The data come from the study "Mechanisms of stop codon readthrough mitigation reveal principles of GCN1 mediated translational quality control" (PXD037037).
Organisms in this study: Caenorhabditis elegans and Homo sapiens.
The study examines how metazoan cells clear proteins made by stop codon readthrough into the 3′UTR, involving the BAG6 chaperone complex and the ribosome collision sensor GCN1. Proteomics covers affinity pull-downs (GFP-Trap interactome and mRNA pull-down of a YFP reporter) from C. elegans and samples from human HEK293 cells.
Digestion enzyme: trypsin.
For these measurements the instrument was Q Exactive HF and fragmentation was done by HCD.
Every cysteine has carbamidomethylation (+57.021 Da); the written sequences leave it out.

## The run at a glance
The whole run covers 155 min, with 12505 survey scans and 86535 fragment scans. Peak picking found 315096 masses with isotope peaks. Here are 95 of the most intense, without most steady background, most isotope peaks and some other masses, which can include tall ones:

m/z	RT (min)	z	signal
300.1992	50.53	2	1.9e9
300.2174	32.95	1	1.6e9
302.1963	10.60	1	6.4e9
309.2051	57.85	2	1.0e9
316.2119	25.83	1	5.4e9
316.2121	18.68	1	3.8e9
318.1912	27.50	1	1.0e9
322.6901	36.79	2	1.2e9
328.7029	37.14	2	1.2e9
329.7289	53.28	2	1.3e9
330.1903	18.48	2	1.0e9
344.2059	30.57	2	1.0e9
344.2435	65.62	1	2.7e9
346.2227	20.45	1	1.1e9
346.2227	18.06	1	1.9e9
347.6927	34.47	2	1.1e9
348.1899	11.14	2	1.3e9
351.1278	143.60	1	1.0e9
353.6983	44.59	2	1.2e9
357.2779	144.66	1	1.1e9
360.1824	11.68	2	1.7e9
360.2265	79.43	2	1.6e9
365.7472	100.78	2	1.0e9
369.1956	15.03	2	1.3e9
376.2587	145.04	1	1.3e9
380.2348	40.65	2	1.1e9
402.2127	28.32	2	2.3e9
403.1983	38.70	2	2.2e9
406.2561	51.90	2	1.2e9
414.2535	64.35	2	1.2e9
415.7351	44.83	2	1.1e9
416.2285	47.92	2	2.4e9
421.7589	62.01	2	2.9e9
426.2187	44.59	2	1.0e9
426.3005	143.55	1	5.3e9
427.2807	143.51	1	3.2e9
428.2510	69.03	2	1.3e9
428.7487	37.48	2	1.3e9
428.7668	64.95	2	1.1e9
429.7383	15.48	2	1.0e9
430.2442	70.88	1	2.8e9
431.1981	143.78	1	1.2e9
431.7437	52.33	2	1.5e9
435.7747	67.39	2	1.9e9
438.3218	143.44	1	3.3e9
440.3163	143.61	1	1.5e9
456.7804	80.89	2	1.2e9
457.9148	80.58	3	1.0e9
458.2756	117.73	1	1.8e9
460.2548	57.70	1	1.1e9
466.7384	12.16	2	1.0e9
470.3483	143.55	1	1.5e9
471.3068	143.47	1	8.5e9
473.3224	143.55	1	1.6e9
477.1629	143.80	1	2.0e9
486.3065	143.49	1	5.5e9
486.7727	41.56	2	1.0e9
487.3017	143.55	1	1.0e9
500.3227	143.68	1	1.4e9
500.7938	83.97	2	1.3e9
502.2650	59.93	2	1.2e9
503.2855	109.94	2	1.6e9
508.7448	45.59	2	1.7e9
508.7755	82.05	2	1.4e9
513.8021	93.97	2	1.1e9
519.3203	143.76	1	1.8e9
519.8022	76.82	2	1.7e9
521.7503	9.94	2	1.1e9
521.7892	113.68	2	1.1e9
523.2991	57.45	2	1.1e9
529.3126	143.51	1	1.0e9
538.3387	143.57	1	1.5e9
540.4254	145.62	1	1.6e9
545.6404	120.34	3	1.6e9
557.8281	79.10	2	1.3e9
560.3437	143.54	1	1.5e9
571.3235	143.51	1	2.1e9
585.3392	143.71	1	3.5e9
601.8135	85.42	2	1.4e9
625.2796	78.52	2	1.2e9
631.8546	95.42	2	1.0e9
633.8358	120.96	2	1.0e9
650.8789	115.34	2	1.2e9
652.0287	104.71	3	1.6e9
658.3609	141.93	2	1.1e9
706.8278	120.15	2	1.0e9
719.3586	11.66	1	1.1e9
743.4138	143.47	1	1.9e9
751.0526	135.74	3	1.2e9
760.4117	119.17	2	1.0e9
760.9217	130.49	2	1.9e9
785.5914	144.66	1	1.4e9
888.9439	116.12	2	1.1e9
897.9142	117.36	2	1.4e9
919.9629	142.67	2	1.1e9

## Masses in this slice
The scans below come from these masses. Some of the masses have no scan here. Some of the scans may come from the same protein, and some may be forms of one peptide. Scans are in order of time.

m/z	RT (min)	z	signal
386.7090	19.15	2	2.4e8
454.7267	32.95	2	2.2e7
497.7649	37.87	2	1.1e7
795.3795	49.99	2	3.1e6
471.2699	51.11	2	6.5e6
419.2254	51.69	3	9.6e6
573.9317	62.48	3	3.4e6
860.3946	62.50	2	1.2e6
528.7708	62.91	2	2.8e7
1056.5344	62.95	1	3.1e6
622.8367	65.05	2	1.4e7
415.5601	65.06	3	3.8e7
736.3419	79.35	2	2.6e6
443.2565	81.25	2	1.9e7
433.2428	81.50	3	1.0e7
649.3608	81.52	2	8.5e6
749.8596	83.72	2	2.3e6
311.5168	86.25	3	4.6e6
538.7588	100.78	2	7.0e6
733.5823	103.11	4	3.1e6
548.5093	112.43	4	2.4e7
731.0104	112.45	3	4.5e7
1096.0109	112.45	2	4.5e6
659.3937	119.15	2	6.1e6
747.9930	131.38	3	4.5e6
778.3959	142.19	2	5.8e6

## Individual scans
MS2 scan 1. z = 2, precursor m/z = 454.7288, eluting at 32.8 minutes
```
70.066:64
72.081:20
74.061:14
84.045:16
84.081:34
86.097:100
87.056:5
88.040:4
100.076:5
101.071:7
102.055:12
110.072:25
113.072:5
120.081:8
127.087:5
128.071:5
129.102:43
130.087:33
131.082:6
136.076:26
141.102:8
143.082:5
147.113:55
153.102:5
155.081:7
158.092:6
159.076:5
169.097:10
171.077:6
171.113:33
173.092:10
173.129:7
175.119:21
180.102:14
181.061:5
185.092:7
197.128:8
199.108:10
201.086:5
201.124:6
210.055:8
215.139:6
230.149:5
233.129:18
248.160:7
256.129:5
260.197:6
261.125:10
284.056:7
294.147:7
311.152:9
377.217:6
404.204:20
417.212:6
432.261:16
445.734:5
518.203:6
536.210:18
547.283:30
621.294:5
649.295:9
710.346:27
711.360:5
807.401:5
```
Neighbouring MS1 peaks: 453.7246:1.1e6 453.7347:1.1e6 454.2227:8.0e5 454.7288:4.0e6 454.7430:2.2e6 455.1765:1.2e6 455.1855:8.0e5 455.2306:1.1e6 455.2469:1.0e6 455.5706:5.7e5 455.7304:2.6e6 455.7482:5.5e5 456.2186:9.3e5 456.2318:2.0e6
Assignments:
y1	175.119
y4	432.261
y5	547.283
y6	710.346
y7	807.401
y7++	404.204
b2	199.108
y1-NH3	158.092
a1	74.061
a2	171.113
immonium P	70.066
immonium V	72.081
immonium D	88.040
immonium Y	136.076
Proposed sequence: TPYDSVAR - 99%

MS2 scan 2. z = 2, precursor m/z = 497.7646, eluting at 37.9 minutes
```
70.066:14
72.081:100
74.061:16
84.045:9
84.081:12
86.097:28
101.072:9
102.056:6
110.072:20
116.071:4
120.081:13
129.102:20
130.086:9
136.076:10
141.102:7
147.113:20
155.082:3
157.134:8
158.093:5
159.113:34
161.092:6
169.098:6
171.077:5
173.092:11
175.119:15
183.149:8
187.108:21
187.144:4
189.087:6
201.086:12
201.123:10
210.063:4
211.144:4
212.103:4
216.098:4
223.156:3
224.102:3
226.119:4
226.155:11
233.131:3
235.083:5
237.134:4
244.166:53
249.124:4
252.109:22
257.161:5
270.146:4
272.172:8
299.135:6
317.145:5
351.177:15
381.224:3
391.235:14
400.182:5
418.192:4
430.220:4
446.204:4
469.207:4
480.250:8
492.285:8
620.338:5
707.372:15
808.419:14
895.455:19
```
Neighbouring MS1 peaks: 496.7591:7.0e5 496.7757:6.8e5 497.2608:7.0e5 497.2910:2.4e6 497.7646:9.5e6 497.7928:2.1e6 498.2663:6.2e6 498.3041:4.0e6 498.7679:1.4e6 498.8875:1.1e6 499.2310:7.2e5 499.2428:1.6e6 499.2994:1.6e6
Assignments:
y1	147.113
y2	244.166
y3	391.235
y4	492.285
y5	620.338
y6	707.372
y7	808.419
y8	895.455
b2	187.108
y1-H2O	129.102
y1-NH3	130.086
y2-H2O	226.155
b2-H2O	169.098
b3-H2O	270.146
a2	159.113
internal-ST-CO	161.092
internal-ST-H2O	171.077
internal-ST	189.087
internal-SQ	216.098
internal-TF	249.124
internal-TSQ-H2O	299.135
internal-TSQ	317.145
internal-TSQT	418.192
immonium P	70.066
immonium V	72.081
immonium T	74.061
immonium Q-NH3	84.045
immonium K-NH3	84.081
immonium Q	101.072
immonium F	120.081
Proposed sequence: VSTSQTFPK - 99%

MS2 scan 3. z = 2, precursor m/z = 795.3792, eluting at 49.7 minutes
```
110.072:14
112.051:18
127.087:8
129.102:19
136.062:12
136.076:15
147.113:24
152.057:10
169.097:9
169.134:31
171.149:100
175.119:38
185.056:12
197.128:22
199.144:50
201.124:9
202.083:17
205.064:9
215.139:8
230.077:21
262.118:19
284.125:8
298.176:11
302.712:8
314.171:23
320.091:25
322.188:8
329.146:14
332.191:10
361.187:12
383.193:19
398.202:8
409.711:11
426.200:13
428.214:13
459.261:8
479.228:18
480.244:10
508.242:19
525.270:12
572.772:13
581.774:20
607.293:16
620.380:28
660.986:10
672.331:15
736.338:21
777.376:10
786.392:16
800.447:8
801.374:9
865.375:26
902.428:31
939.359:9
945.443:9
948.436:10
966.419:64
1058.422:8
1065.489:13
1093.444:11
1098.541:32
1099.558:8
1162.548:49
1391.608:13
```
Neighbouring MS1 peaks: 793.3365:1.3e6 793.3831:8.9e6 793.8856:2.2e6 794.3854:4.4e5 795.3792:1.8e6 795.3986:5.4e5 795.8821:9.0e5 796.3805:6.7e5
Assignments:
y1	147.113
y3	332.191
y4	479.228
y5	607.293
y6	736.338
y7	865.375
y8	966.419
y9	1065.489
y10	1162.548
y10++	581.774
y12	1391.608
b2	199.144
b3	314.171
b4	428.214
b5	525.270
y1-H2O	129.102
y2-NH3	201.124
y6-CH4SO	672.331
y7-CH4SO	801.374
y8-CH4SO	902.428
y10-CH4SO	1098.541
y10-H2O++	572.772
b5-NH3	508.242
a2	171.149
internal-PV-CO	169.134
internal-PV	197.128
internal-DN-CO	202.083
internal-DN	230.077
internal-PVT	298.176
internal-VDN	329.146
internal-VDNP	426.200
Proposed sequence: VVDNPVTEEQM[+15.9949]NAK - 99%

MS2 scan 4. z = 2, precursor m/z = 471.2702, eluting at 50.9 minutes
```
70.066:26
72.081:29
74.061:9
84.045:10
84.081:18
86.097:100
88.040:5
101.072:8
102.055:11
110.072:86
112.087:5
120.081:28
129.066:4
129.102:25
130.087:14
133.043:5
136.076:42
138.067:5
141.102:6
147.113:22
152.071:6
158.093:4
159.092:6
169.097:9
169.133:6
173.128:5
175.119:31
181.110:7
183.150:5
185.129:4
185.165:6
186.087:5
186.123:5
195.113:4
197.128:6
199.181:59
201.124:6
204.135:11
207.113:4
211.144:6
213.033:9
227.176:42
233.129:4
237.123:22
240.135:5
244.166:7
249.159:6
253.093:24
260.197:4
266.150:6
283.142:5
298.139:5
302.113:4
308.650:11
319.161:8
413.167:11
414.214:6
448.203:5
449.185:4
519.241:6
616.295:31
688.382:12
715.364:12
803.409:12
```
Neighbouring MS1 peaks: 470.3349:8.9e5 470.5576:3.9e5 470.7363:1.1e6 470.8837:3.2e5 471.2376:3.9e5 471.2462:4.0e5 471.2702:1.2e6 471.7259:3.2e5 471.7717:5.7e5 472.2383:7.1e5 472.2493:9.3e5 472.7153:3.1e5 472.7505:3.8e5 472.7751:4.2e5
Assignments:
y1	147.113
y2	204.135
y3	319.161
y4	448.203
y5	519.241
y6	616.295
y6++	308.650
y7	715.364
b2	227.176
y1-H2O	129.102
y1-NH3	130.087
y2-H2O	186.123
a2	199.181
internal-PA-CO	141.102
internal-PA	169.097
internal-VP-CO	169.133
internal-VP	197.128
internal-PAE	298.139
internal-PAED	413.167
immonium P	70.066
immonium V	72.081
immonium E-H2O	84.045
immonium K-NH3	84.081
immonium L/I	86.097
immonium D	88.040
immonium E	102.055
Proposed sequence: IIVPAEDGK - 99%

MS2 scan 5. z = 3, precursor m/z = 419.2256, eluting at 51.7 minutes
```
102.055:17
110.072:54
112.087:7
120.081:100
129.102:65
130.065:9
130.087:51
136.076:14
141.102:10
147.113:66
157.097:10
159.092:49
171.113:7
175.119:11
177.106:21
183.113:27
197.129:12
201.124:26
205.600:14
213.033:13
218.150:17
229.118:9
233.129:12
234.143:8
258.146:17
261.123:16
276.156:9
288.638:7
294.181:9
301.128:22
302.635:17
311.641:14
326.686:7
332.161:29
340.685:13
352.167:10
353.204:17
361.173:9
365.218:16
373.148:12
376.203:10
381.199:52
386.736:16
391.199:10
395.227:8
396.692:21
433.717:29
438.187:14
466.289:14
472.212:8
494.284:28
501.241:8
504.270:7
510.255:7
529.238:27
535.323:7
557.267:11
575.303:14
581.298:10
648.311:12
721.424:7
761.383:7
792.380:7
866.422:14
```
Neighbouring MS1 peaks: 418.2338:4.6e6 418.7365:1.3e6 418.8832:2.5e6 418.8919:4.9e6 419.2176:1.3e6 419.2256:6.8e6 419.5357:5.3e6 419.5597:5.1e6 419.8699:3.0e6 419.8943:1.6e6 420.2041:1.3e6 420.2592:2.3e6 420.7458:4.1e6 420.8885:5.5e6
Assignments:
y1	147.113
y2	218.150
y3	365.218
y3++	183.113
y5	535.323
y7	721.424
b2	301.128
b3	438.187
b5++	311.641
b6++	361.173
b7	792.380
b7++	396.692
y1-H2O	129.102
y1-NH3	130.087
y2-NH3	201.124
b5-H2O++	302.635
b6-H2O++	352.167
internal-VA	171.113
internal-SVA	258.146
immonium H	110.072
immonium F	120.081
immonium Y	136.076
Proposed sequence: HYHPSVAVFAK - 99%
Probable co-eluting peptide: REEGGFADTFK (3+), giving y2 294.181, y3 395.227, b4 472.212, y4 510.255, b5 529.238

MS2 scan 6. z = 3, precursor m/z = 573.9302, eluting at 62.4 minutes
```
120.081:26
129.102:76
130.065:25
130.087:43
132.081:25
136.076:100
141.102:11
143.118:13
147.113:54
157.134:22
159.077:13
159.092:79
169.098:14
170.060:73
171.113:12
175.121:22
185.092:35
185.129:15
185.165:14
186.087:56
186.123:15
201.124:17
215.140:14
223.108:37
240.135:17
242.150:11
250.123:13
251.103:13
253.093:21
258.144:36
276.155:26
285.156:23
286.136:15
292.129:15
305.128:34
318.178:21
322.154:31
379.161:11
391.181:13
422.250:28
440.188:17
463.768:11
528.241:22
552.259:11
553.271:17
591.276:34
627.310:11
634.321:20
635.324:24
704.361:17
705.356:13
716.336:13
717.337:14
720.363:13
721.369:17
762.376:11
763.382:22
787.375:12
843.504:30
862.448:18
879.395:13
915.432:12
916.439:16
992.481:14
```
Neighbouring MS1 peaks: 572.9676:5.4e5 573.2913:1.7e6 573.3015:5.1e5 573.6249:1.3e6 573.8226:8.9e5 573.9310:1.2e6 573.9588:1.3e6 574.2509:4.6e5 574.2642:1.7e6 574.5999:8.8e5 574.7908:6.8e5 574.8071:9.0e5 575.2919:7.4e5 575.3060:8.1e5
Assignments:
y1	147.113
y2	276.155
y3	391.181
y4	528.241
y5	627.310
y7	879.395
y8	992.481
y1-H2O	129.102
y1-NH3	130.087
y2-H2O	258.144
y9-NH3++	552.259
a2	322.154
internal-SYQ	379.161
immonium Y	136.076
immonium W	159.092
Proposed sequence: WYSYQIDHVHDEK - 99%

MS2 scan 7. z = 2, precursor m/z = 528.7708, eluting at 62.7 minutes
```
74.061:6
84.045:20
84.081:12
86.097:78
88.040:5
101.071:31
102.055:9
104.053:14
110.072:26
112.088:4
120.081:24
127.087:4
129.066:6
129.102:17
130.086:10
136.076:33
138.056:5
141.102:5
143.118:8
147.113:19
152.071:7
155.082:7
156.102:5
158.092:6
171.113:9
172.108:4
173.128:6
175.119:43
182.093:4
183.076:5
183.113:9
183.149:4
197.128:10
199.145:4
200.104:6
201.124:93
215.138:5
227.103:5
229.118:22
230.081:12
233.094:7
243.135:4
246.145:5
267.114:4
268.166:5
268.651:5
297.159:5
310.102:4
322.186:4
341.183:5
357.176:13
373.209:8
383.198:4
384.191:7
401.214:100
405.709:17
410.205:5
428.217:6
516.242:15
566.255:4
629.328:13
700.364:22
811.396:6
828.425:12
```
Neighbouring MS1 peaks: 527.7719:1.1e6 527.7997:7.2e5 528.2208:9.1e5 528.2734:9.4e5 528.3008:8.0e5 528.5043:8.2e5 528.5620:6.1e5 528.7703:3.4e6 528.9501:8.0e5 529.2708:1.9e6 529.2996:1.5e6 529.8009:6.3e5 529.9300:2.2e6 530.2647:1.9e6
Assignments:
y1	175.119
y3	401.214
y4	516.242
y5	629.328
y6	700.364
y7	828.425
b2	229.118
b3	357.176
b4	428.217
y1-NH3	158.092
y3-NH3	384.191
y7-NH3	811.396
y7-H2O++	405.709
b4-H2O	410.205
a1	88.040
a2	201.124
internal-QA-CO	172.108
internal-QA	200.104
internal-PE	227.103
immonium E-H2O	84.045
immonium L/I	86.097
immonium Q	101.071
immonium E	102.055
immonium R-NH3	112.088
Proposed sequence: DIQAIDPER - 99%

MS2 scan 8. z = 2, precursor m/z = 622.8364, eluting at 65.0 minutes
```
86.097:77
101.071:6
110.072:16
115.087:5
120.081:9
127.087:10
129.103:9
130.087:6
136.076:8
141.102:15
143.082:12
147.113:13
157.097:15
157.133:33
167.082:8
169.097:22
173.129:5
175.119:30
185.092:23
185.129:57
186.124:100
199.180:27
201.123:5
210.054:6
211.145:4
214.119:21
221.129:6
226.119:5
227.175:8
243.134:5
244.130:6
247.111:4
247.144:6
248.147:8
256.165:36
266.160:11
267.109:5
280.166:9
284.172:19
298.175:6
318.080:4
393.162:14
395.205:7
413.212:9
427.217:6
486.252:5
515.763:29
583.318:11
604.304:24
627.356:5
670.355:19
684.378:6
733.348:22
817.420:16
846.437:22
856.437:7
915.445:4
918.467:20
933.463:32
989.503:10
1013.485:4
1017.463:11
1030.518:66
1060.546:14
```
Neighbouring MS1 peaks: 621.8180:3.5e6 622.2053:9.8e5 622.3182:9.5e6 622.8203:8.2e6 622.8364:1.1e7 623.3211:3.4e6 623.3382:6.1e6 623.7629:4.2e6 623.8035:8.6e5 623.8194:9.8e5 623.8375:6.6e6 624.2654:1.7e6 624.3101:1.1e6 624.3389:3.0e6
Assignments:
y1	147.113
y2	284.172
y3	413.212
y5	583.318
y6	670.355
y7	817.420
y8	918.467
y9	989.503
y10	1060.546
b2	185.129
b3	256.165
y1-H2O	129.103
y1-NH3	130.087
y2-H2O	266.160
y3-H2O	395.205
y9-H2O++	486.252
a2	157.133
internal-AAT-H2O	226.119
internal-AAT	244.130
immonium L/I	86.097
immonium H	110.072
immonium F	120.081
Proposed sequence: LAAATFSGIEHK - 99%
Probable co-eluting peptide: NVPSLESQVDR (2+), giving y1 175.119, b2 214.119, y5 604.304, y6 733.348, y7 846.437, y8 933.463, y9 1030.518

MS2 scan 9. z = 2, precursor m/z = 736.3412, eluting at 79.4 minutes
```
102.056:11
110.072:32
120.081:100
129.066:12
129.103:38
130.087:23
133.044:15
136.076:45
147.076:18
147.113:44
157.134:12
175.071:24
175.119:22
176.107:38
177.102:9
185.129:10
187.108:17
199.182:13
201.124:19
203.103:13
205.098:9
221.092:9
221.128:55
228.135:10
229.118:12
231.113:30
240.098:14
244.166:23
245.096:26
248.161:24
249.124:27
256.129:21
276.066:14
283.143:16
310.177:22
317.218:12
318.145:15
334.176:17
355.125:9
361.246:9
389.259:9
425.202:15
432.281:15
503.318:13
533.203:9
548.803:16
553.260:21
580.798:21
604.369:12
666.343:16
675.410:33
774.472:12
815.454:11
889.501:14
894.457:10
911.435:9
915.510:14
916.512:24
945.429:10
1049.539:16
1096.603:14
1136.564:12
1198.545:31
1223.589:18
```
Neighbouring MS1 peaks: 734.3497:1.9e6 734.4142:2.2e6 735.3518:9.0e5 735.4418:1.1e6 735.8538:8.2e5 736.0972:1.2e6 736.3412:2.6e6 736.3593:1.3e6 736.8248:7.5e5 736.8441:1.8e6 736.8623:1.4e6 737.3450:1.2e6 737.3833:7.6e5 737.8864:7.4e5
Assignments:
y1	147.113
y2	310.177
y3	425.202
y4	553.260
y5	666.343
y7	894.457
y10	1198.545
b2	175.071
y1-H2O	129.103
y1-NH3	130.087
b3-H2O	256.129
a2	147.076
immonium C(cam)	133.044
immonium Y	136.076
Proposed sequence: SSVGSCDIIQDYK - 99%

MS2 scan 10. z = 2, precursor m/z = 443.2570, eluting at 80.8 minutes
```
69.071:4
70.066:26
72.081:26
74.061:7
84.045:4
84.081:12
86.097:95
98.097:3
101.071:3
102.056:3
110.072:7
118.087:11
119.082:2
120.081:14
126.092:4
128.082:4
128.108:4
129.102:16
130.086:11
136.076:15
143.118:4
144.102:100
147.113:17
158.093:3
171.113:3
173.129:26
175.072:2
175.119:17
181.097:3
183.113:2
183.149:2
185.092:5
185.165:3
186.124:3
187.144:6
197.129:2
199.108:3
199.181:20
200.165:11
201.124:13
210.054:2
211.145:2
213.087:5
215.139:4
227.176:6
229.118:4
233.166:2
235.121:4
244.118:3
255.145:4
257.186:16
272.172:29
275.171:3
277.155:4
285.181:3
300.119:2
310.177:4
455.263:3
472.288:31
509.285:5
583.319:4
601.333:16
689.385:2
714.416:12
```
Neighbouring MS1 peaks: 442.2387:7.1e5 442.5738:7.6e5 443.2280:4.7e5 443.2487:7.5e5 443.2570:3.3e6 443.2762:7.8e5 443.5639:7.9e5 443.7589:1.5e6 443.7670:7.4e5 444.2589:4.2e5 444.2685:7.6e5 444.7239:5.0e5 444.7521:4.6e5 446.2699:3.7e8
Assignments: none
Proposed sequence: no peptide assigned

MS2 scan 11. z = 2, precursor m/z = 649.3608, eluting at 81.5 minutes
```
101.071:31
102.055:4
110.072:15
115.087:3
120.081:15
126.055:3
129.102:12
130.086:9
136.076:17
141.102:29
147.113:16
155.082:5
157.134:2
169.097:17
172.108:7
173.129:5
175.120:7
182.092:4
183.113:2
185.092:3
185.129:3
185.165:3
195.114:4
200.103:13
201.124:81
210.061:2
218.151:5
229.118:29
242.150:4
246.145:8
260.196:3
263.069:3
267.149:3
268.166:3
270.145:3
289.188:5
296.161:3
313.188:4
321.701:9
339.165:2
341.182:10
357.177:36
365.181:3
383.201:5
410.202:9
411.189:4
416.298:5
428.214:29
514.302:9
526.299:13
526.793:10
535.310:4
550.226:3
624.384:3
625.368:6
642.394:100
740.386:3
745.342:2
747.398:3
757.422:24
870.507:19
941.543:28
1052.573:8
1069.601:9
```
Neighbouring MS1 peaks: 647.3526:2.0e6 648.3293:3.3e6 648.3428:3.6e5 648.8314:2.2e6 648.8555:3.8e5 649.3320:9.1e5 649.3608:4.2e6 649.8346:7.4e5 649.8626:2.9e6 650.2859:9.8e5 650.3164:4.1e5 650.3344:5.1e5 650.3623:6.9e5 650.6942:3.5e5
Against scan 7, the neutral mass is about 241.18 Da heavier. Shared peaks include scan 7's b2, b3 and b4. Shifted by that mass: scan 7's y1 to 416.298 (y3 here), y3 to 642.394 (y5 here), y4 to 757.422 (y6 here), y5 to 870.507 (y7 here), y6 to 941.543 (y8 here).
Assignments:
y1	147.113
y2	260.196
y3	416.298
y5	642.394
y5++	321.701
y6	757.422
y7	870.507
y8	941.543
y9	1069.601
y9++	535.310
b2	229.118
b3	357.177
b4	428.214
y1-H2O	129.102
y1-NH3	130.086
y5-H2O	624.384
y5-NH3	625.368
y5-NH3++	313.188
y9-NH3	1052.573
y9-H2O++	526.299
y9-NH3++	526.793
b3-H2O	339.165
b4-H2O	410.202
b4-NH3	411.189
a2	201.124
internal-AI-CO	157.134
internal-QA-CO	172.108
internal-AI	185.129
internal-QA	200.103
internal-IQ	242.150
immonium Q	101.071
immonium E	102.055
Proposed sequence: DIQAIDPERLK - 99%

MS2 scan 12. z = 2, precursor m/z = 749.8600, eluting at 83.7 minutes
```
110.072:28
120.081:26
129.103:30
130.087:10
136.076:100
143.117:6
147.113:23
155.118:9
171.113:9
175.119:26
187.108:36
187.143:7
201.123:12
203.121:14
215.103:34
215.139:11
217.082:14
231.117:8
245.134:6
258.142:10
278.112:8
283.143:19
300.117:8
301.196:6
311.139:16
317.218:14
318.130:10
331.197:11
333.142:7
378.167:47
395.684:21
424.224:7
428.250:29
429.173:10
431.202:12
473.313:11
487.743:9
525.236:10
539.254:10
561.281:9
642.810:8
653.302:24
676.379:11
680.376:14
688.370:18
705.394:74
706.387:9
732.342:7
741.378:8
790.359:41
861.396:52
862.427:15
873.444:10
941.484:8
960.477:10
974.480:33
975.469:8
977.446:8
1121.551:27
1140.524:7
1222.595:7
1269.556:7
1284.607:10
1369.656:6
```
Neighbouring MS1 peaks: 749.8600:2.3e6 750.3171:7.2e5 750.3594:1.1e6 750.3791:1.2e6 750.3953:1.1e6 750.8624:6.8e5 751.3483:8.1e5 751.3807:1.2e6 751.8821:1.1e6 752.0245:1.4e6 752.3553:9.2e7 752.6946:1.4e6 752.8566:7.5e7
Assignments:
y1	175.119
y4	539.254
y5	653.302
y6	790.359
y6++	395.684
y7	861.396
y7++	431.202
y8	974.480
y8++	487.743
y9	1121.551
y9++	561.281
y10	1284.607
y10++	642.810
b2	215.103
b3	378.167
b4	525.236
a2	187.108
internal-NY	278.112
internal-YF-CO	283.143
internal-YF	311.139
internal-YFL	424.224
immonium H	110.072
immonium F	120.081
immonium Y	136.076
Proposed sequence: DVYFLAHNSNYR - 99%

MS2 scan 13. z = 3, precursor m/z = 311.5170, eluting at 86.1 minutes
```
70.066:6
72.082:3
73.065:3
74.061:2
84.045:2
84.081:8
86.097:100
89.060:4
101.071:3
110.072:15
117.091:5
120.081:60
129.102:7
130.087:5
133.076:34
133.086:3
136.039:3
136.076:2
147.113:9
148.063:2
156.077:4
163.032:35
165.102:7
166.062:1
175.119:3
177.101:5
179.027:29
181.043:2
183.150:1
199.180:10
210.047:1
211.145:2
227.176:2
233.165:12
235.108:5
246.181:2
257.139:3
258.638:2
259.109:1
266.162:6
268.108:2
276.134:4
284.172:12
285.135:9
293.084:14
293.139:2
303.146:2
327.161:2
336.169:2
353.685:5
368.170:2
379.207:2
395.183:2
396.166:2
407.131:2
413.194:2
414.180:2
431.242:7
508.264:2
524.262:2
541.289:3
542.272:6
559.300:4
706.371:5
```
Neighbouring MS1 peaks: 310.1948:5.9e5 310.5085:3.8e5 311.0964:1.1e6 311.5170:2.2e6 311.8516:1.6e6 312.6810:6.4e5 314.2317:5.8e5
Assignments:
y1	147.113
y1++	74.061
y2	284.172
y3	431.242
y4	559.300
y5	706.371
y5++	353.685
b2	227.176
y1-H2O	129.102
y1-NH3	130.087
y2-H2O	266.162
y4-H2O	541.289
y4-NH3	542.272
a2	199.180
internal-FH-CO	257.139
internal-FQ	276.134
internal-FH	285.135
internal-QFH	413.194
immonium Q-NH3	84.045
immonium K-NH3	84.081
immonium L/I	86.097
immonium Q	101.071
immonium H	110.072
immonium F	120.081
Proposed sequence: LLFQFHK - 98%

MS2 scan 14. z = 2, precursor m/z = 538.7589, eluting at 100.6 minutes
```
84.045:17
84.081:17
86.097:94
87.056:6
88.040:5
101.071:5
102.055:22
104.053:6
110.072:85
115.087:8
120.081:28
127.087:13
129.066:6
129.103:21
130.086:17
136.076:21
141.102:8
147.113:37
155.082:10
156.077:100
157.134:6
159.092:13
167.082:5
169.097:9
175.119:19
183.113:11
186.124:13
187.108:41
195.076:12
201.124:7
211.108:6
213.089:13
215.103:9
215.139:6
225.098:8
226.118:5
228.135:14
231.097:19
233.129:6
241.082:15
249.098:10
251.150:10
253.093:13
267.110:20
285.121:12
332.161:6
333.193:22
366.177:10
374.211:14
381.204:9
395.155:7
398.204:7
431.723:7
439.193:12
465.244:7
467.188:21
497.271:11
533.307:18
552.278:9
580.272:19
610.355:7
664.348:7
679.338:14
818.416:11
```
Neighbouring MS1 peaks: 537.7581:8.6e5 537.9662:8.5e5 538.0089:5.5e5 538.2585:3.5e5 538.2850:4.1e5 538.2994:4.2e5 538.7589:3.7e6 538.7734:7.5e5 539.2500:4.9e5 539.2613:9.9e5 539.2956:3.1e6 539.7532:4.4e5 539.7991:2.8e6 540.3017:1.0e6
Assignments:
y1	147.113
y2	333.193
y4	533.307
y5	664.348
y6++	381.204
y7	818.416
y1-H2O	129.103
y1-NH3	130.086
b2-H2O	241.082
b4-H2O	395.155
a1	102.055
a2	231.097
internal-MSL	332.161
immonium E-H2O	84.045
immonium K-NH3	84.081
immonium L/I	86.097
immonium M	104.053
immonium W	159.092
Proposed sequence: EEGPMSLWK - 99%

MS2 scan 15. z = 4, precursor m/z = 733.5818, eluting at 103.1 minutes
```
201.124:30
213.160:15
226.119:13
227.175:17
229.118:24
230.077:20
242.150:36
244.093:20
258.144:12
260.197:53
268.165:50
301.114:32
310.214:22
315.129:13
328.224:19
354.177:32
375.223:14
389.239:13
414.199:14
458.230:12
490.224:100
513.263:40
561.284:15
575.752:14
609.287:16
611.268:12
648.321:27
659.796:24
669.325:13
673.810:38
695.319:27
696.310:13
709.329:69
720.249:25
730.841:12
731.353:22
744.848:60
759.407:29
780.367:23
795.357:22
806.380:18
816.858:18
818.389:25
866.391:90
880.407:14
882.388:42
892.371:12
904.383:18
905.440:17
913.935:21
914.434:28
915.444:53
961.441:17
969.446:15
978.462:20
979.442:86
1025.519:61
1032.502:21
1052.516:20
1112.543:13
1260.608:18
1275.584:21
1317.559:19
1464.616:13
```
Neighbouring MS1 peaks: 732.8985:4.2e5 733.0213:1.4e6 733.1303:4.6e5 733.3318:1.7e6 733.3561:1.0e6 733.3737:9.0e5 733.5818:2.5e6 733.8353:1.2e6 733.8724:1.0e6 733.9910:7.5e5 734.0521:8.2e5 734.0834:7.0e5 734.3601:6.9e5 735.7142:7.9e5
Assignments: none
Proposed sequence: unknown

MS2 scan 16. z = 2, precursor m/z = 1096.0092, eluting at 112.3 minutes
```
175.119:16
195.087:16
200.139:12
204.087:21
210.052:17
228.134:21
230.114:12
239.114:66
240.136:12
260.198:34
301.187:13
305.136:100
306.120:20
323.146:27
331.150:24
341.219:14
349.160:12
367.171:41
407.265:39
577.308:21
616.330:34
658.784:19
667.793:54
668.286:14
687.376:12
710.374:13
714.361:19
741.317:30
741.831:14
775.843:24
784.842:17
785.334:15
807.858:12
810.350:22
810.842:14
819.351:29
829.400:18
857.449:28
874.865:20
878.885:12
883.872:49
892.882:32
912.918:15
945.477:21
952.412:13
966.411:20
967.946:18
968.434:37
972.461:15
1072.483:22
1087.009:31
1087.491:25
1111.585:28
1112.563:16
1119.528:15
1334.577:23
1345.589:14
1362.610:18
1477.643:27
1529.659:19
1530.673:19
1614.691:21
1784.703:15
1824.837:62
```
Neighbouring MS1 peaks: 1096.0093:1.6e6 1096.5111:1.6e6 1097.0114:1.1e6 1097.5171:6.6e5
Assignments:
y2	260.198
y3	407.265
y6	710.374
y7	857.449
y8	972.461
y9	1119.528
y11	1362.610
y12	1477.643
y13	1614.691
y13++	807.858
y15	1824.837
y15++	912.918
b2	239.114
b3	367.171
b5	577.308
b6	714.361
b7	829.400
b9	1072.483
b11	1334.577
b11++	667.793
b12++	741.317
b13++	784.842
b15++	892.882
b16++	966.411
y11-NH3	1345.589
y16-H2O++	967.946
y16-NH3++	968.434
b3-H2O	349.160
b11-H2O++	658.784
b13-H2O++	775.843
b14-H2O++	819.351
b15-H2O++	883.872
p-H2O++	1087.009
p-NH3++	1087.491
internal-TQ	230.114
Proposed sequence: HTQPLHDQDFDFSSEFIK - 99%

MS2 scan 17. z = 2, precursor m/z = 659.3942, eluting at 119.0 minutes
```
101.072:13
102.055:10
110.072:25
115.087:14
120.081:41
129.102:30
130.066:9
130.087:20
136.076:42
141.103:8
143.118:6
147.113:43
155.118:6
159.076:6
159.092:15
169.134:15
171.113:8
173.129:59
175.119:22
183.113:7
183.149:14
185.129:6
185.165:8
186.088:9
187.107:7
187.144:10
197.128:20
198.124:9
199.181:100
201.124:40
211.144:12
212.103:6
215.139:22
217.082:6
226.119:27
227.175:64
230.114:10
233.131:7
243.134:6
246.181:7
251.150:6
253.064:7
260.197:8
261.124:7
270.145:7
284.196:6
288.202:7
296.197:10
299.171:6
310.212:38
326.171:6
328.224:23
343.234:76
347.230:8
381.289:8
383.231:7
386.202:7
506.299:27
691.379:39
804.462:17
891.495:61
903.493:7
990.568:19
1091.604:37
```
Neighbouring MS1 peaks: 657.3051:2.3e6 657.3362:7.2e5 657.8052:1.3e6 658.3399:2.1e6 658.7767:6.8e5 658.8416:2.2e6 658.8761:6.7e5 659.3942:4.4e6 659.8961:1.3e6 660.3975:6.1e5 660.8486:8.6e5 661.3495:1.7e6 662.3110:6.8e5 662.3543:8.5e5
Assignments:
y1	147.113
y2	246.181
y3	343.234
y4	506.299
y6	691.379
y7	804.462
y8	891.495
y9	990.568
y10	1091.604
b2	227.175
b3	328.224
y1-H2O	129.102
y1-NH3	130.087
b3-H2O	310.212
a2	199.181
internal-LG-CO	143.118
internal-PV-CO	169.134
internal-LG	171.113
internal-TV-CO	173.129
internal-TV-H2O	183.113
internal-GQ	186.088
internal-VS	187.107
internal-LT-CO	187.144
internal-PV	197.128
internal-TV	201.124
internal-LT	215.139
internal-YP-CO	233.131
internal-YP	261.124
internal-LGQ	299.171
internal-SLGQ	386.202
immonium Q	101.072
immonium Y	136.076
Proposed sequence: ILTVSLGQYPVK - 99%

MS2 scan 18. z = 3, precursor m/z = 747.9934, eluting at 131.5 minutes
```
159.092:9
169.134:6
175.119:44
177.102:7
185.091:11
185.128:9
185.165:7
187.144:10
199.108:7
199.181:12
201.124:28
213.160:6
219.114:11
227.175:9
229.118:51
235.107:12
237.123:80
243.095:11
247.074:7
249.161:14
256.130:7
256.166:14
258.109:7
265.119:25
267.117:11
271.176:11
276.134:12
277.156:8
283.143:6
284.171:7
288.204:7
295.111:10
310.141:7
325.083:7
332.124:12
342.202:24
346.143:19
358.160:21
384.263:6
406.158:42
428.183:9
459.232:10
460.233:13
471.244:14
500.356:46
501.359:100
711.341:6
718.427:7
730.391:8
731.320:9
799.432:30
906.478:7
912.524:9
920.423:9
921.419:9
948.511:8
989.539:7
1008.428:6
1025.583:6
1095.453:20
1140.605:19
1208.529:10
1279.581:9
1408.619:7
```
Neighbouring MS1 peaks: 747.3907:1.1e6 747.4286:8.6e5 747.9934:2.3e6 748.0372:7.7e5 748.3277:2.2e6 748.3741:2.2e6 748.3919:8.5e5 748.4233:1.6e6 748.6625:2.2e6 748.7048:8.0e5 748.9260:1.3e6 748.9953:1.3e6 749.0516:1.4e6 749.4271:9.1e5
Assignments:
y2	284.171
y6	731.320
y8	1008.428
y9	1095.453
y10	1208.529
y11	1279.581
y12	1408.619
b2	265.119
b3	428.183
a2	237.123
Proposed sequence: TYYMFQEALSNYCDATHK - 99%

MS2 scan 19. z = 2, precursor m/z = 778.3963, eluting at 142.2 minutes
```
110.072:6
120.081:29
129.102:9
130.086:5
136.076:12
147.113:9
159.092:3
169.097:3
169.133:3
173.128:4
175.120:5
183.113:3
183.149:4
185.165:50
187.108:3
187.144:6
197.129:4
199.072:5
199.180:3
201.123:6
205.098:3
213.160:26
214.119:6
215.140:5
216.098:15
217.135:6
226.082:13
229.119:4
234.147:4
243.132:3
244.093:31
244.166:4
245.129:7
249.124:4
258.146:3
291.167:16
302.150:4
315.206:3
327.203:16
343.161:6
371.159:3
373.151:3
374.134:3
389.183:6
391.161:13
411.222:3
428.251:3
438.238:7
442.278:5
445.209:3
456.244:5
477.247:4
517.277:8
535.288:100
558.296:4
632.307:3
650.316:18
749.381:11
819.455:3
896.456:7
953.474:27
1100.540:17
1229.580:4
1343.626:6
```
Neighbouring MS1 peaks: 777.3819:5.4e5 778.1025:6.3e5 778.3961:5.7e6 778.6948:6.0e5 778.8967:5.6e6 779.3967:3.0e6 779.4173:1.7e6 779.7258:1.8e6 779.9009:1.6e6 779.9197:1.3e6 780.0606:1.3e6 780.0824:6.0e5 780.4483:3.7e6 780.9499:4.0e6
Assignments:
y1	147.113
y2	234.147
y3	291.167
y4	438.238
y5	535.288
y6	650.316
y7	749.381
y8	896.456
y9	953.474
y9++	477.247
y10	1100.540
y11	1229.580
y12	1343.626
b2	213.160
b3	327.203
b4	456.244
y1-H2O	129.102
y1-NH3	130.086
y5-H2O	517.277
y6-H2O	632.307
a2	185.165
a4	428.251
internal-FG	205.098
internal-VN	214.119
internal-NE-CO	216.098
internal-PF-CO	217.135
internal-NE-H2O	226.082
internal-NE	244.093
internal-PF	245.129
internal-PFG	302.150
internal-VNE	343.161
internal-NEF-H2O	373.151
internal-PFGS	389.183
internal-NEF	391.161
immonium F	120.081
Proposed sequence: LVNEFGFVDPFGSK - 99%

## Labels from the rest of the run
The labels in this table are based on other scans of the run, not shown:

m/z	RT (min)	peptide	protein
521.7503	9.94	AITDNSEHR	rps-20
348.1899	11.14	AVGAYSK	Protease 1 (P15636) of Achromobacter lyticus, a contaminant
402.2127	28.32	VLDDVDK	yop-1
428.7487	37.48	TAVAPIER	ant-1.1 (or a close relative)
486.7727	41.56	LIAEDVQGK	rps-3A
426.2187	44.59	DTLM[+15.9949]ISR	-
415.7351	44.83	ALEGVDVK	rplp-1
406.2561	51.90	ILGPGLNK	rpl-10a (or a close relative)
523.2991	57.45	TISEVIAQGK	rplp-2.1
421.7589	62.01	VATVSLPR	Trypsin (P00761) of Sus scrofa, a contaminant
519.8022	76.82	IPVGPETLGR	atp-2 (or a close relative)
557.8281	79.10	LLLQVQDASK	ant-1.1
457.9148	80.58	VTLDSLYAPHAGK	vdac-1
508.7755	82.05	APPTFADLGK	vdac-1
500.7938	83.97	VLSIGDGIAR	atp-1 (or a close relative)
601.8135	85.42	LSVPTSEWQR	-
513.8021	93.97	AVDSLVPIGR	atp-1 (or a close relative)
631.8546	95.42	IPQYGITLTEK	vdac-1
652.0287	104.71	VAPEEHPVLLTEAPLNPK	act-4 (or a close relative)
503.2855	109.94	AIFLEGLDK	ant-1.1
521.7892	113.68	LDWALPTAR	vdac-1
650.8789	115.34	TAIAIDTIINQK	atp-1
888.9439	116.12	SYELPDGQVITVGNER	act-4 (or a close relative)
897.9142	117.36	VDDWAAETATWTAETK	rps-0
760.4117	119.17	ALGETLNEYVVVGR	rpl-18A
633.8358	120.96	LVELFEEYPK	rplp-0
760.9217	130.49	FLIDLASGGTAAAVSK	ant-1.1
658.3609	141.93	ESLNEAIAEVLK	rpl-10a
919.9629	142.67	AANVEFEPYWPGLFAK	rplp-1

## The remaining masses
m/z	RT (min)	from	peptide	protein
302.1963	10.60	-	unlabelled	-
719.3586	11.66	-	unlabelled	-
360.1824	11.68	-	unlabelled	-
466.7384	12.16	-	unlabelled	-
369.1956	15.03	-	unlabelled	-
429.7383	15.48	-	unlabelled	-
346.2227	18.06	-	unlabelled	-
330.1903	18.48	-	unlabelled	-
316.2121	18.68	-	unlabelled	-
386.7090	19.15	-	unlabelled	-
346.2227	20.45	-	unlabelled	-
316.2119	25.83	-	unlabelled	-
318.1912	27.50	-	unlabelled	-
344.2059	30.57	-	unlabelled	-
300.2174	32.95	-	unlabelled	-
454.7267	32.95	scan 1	TPYDSVAR	F23B12.7
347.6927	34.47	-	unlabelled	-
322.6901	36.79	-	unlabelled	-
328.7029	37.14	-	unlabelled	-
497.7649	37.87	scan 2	VSTSQTFPK	hex-3
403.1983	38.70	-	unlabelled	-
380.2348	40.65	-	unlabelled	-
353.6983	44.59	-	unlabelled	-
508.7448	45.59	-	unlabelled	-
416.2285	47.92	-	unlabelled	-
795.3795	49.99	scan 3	VVDNPVTEEQM[+15.9949]NAK	SH3 domain-containing protein (A6ZJ46)
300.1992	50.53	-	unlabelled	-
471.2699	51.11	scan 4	IIVPAEDGK	ivns-1
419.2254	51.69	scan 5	HYHPSVAVFAK	F23B12.7
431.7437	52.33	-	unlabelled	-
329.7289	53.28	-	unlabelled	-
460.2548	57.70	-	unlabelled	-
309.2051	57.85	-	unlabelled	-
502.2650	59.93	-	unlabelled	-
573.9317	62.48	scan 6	WYSYQIDHVHDEK	F23B12.7
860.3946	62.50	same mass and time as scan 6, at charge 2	WYSYQIDHVHDEK	F23B12.7
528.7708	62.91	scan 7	DIQAIDPER	K02F3.2
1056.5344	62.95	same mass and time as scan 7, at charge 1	DIQAIDPER	K02F3.2
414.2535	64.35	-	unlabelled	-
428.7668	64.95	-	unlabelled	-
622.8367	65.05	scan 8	LAAATFSGIEHK	K02F3.2
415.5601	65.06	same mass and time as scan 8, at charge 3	LAAATFSGIEHK	K02F3.2
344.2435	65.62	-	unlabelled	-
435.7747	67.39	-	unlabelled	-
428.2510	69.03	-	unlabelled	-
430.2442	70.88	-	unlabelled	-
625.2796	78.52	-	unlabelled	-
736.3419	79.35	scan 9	SSVGSCDIIQDYK	ivns-1
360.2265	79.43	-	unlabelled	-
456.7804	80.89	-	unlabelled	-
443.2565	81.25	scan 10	unlabelled	-
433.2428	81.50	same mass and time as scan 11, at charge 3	DIQAIDPERLK	K02F3.2
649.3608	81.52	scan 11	DIQAIDPERLK	K02F3.2
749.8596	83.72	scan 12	DVYFLAHNSNYR	F23B12.7
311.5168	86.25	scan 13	LLFQFHK	F23B12.7
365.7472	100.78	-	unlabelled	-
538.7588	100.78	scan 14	EEGPMSLWK	K02F3.2
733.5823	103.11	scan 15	unlabelled	-
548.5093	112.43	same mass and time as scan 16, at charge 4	HTQPLHDQDFDFSSEFIK	K02F3.2
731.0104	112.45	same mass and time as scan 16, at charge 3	HTQPLHDQDFDFSSEFIK	K02F3.2
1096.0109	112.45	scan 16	HTQPLHDQDFDFSSEFIK	K02F3.2
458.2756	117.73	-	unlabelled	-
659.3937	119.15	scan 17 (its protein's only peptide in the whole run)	ILTVSLGQYPVK	TransThyretin-Related family domain (Q9TXL3) (rests on one peptide)
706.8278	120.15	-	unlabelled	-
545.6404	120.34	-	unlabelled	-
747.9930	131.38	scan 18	TYYMFQEALSNYCDATHK	SH3 domain-containing protein (A6ZJ46)
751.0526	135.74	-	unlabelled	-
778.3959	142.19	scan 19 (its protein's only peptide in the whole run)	LVNEFGFVDPFGSK	ssp-37 (rests on one peptide)
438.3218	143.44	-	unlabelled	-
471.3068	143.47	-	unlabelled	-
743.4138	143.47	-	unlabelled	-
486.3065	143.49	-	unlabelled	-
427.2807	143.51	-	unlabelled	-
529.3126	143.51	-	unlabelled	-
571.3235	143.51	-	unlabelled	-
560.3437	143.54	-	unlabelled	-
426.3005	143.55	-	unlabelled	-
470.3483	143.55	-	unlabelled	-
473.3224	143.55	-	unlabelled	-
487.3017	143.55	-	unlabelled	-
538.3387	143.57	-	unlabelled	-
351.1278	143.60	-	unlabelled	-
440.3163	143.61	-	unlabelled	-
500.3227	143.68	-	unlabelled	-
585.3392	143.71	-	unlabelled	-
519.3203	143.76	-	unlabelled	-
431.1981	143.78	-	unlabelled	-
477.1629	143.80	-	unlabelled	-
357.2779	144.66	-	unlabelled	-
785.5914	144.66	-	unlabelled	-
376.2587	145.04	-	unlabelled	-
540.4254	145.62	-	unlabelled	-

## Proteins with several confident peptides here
- Scans 1, 5, 6, 12 and 13: 5 peptides of Uncharacterized protein F23B12.7 (F23B12.7, Q19753). These scans cover residues 102-114, 429-440, 448-454, 629-636 and 657-667 of its 953 residues.
- Scans 3 and 18: 2 peptides of SH3 domain-containing protein (CELE_F49E2.2, A6ZJ46). These scans cover residues 103-120 and 466-479 of its 576 residues.
- Scans 4 and 9: 2 peptides of BTB domain-containing protein (ivns-1, Q21854). These scans cover residues 285-293 and 351-363 of its 817 residues.
- Scans 7, 8, 11, 14 and 16: 5 peptides of Probable calcium-binding mitochondrial carrier K02F3.2 (K02F3.2, Q21153). These scans cover residues 158-175, 339-349, 622-630 and 693-704 of its 716 residues.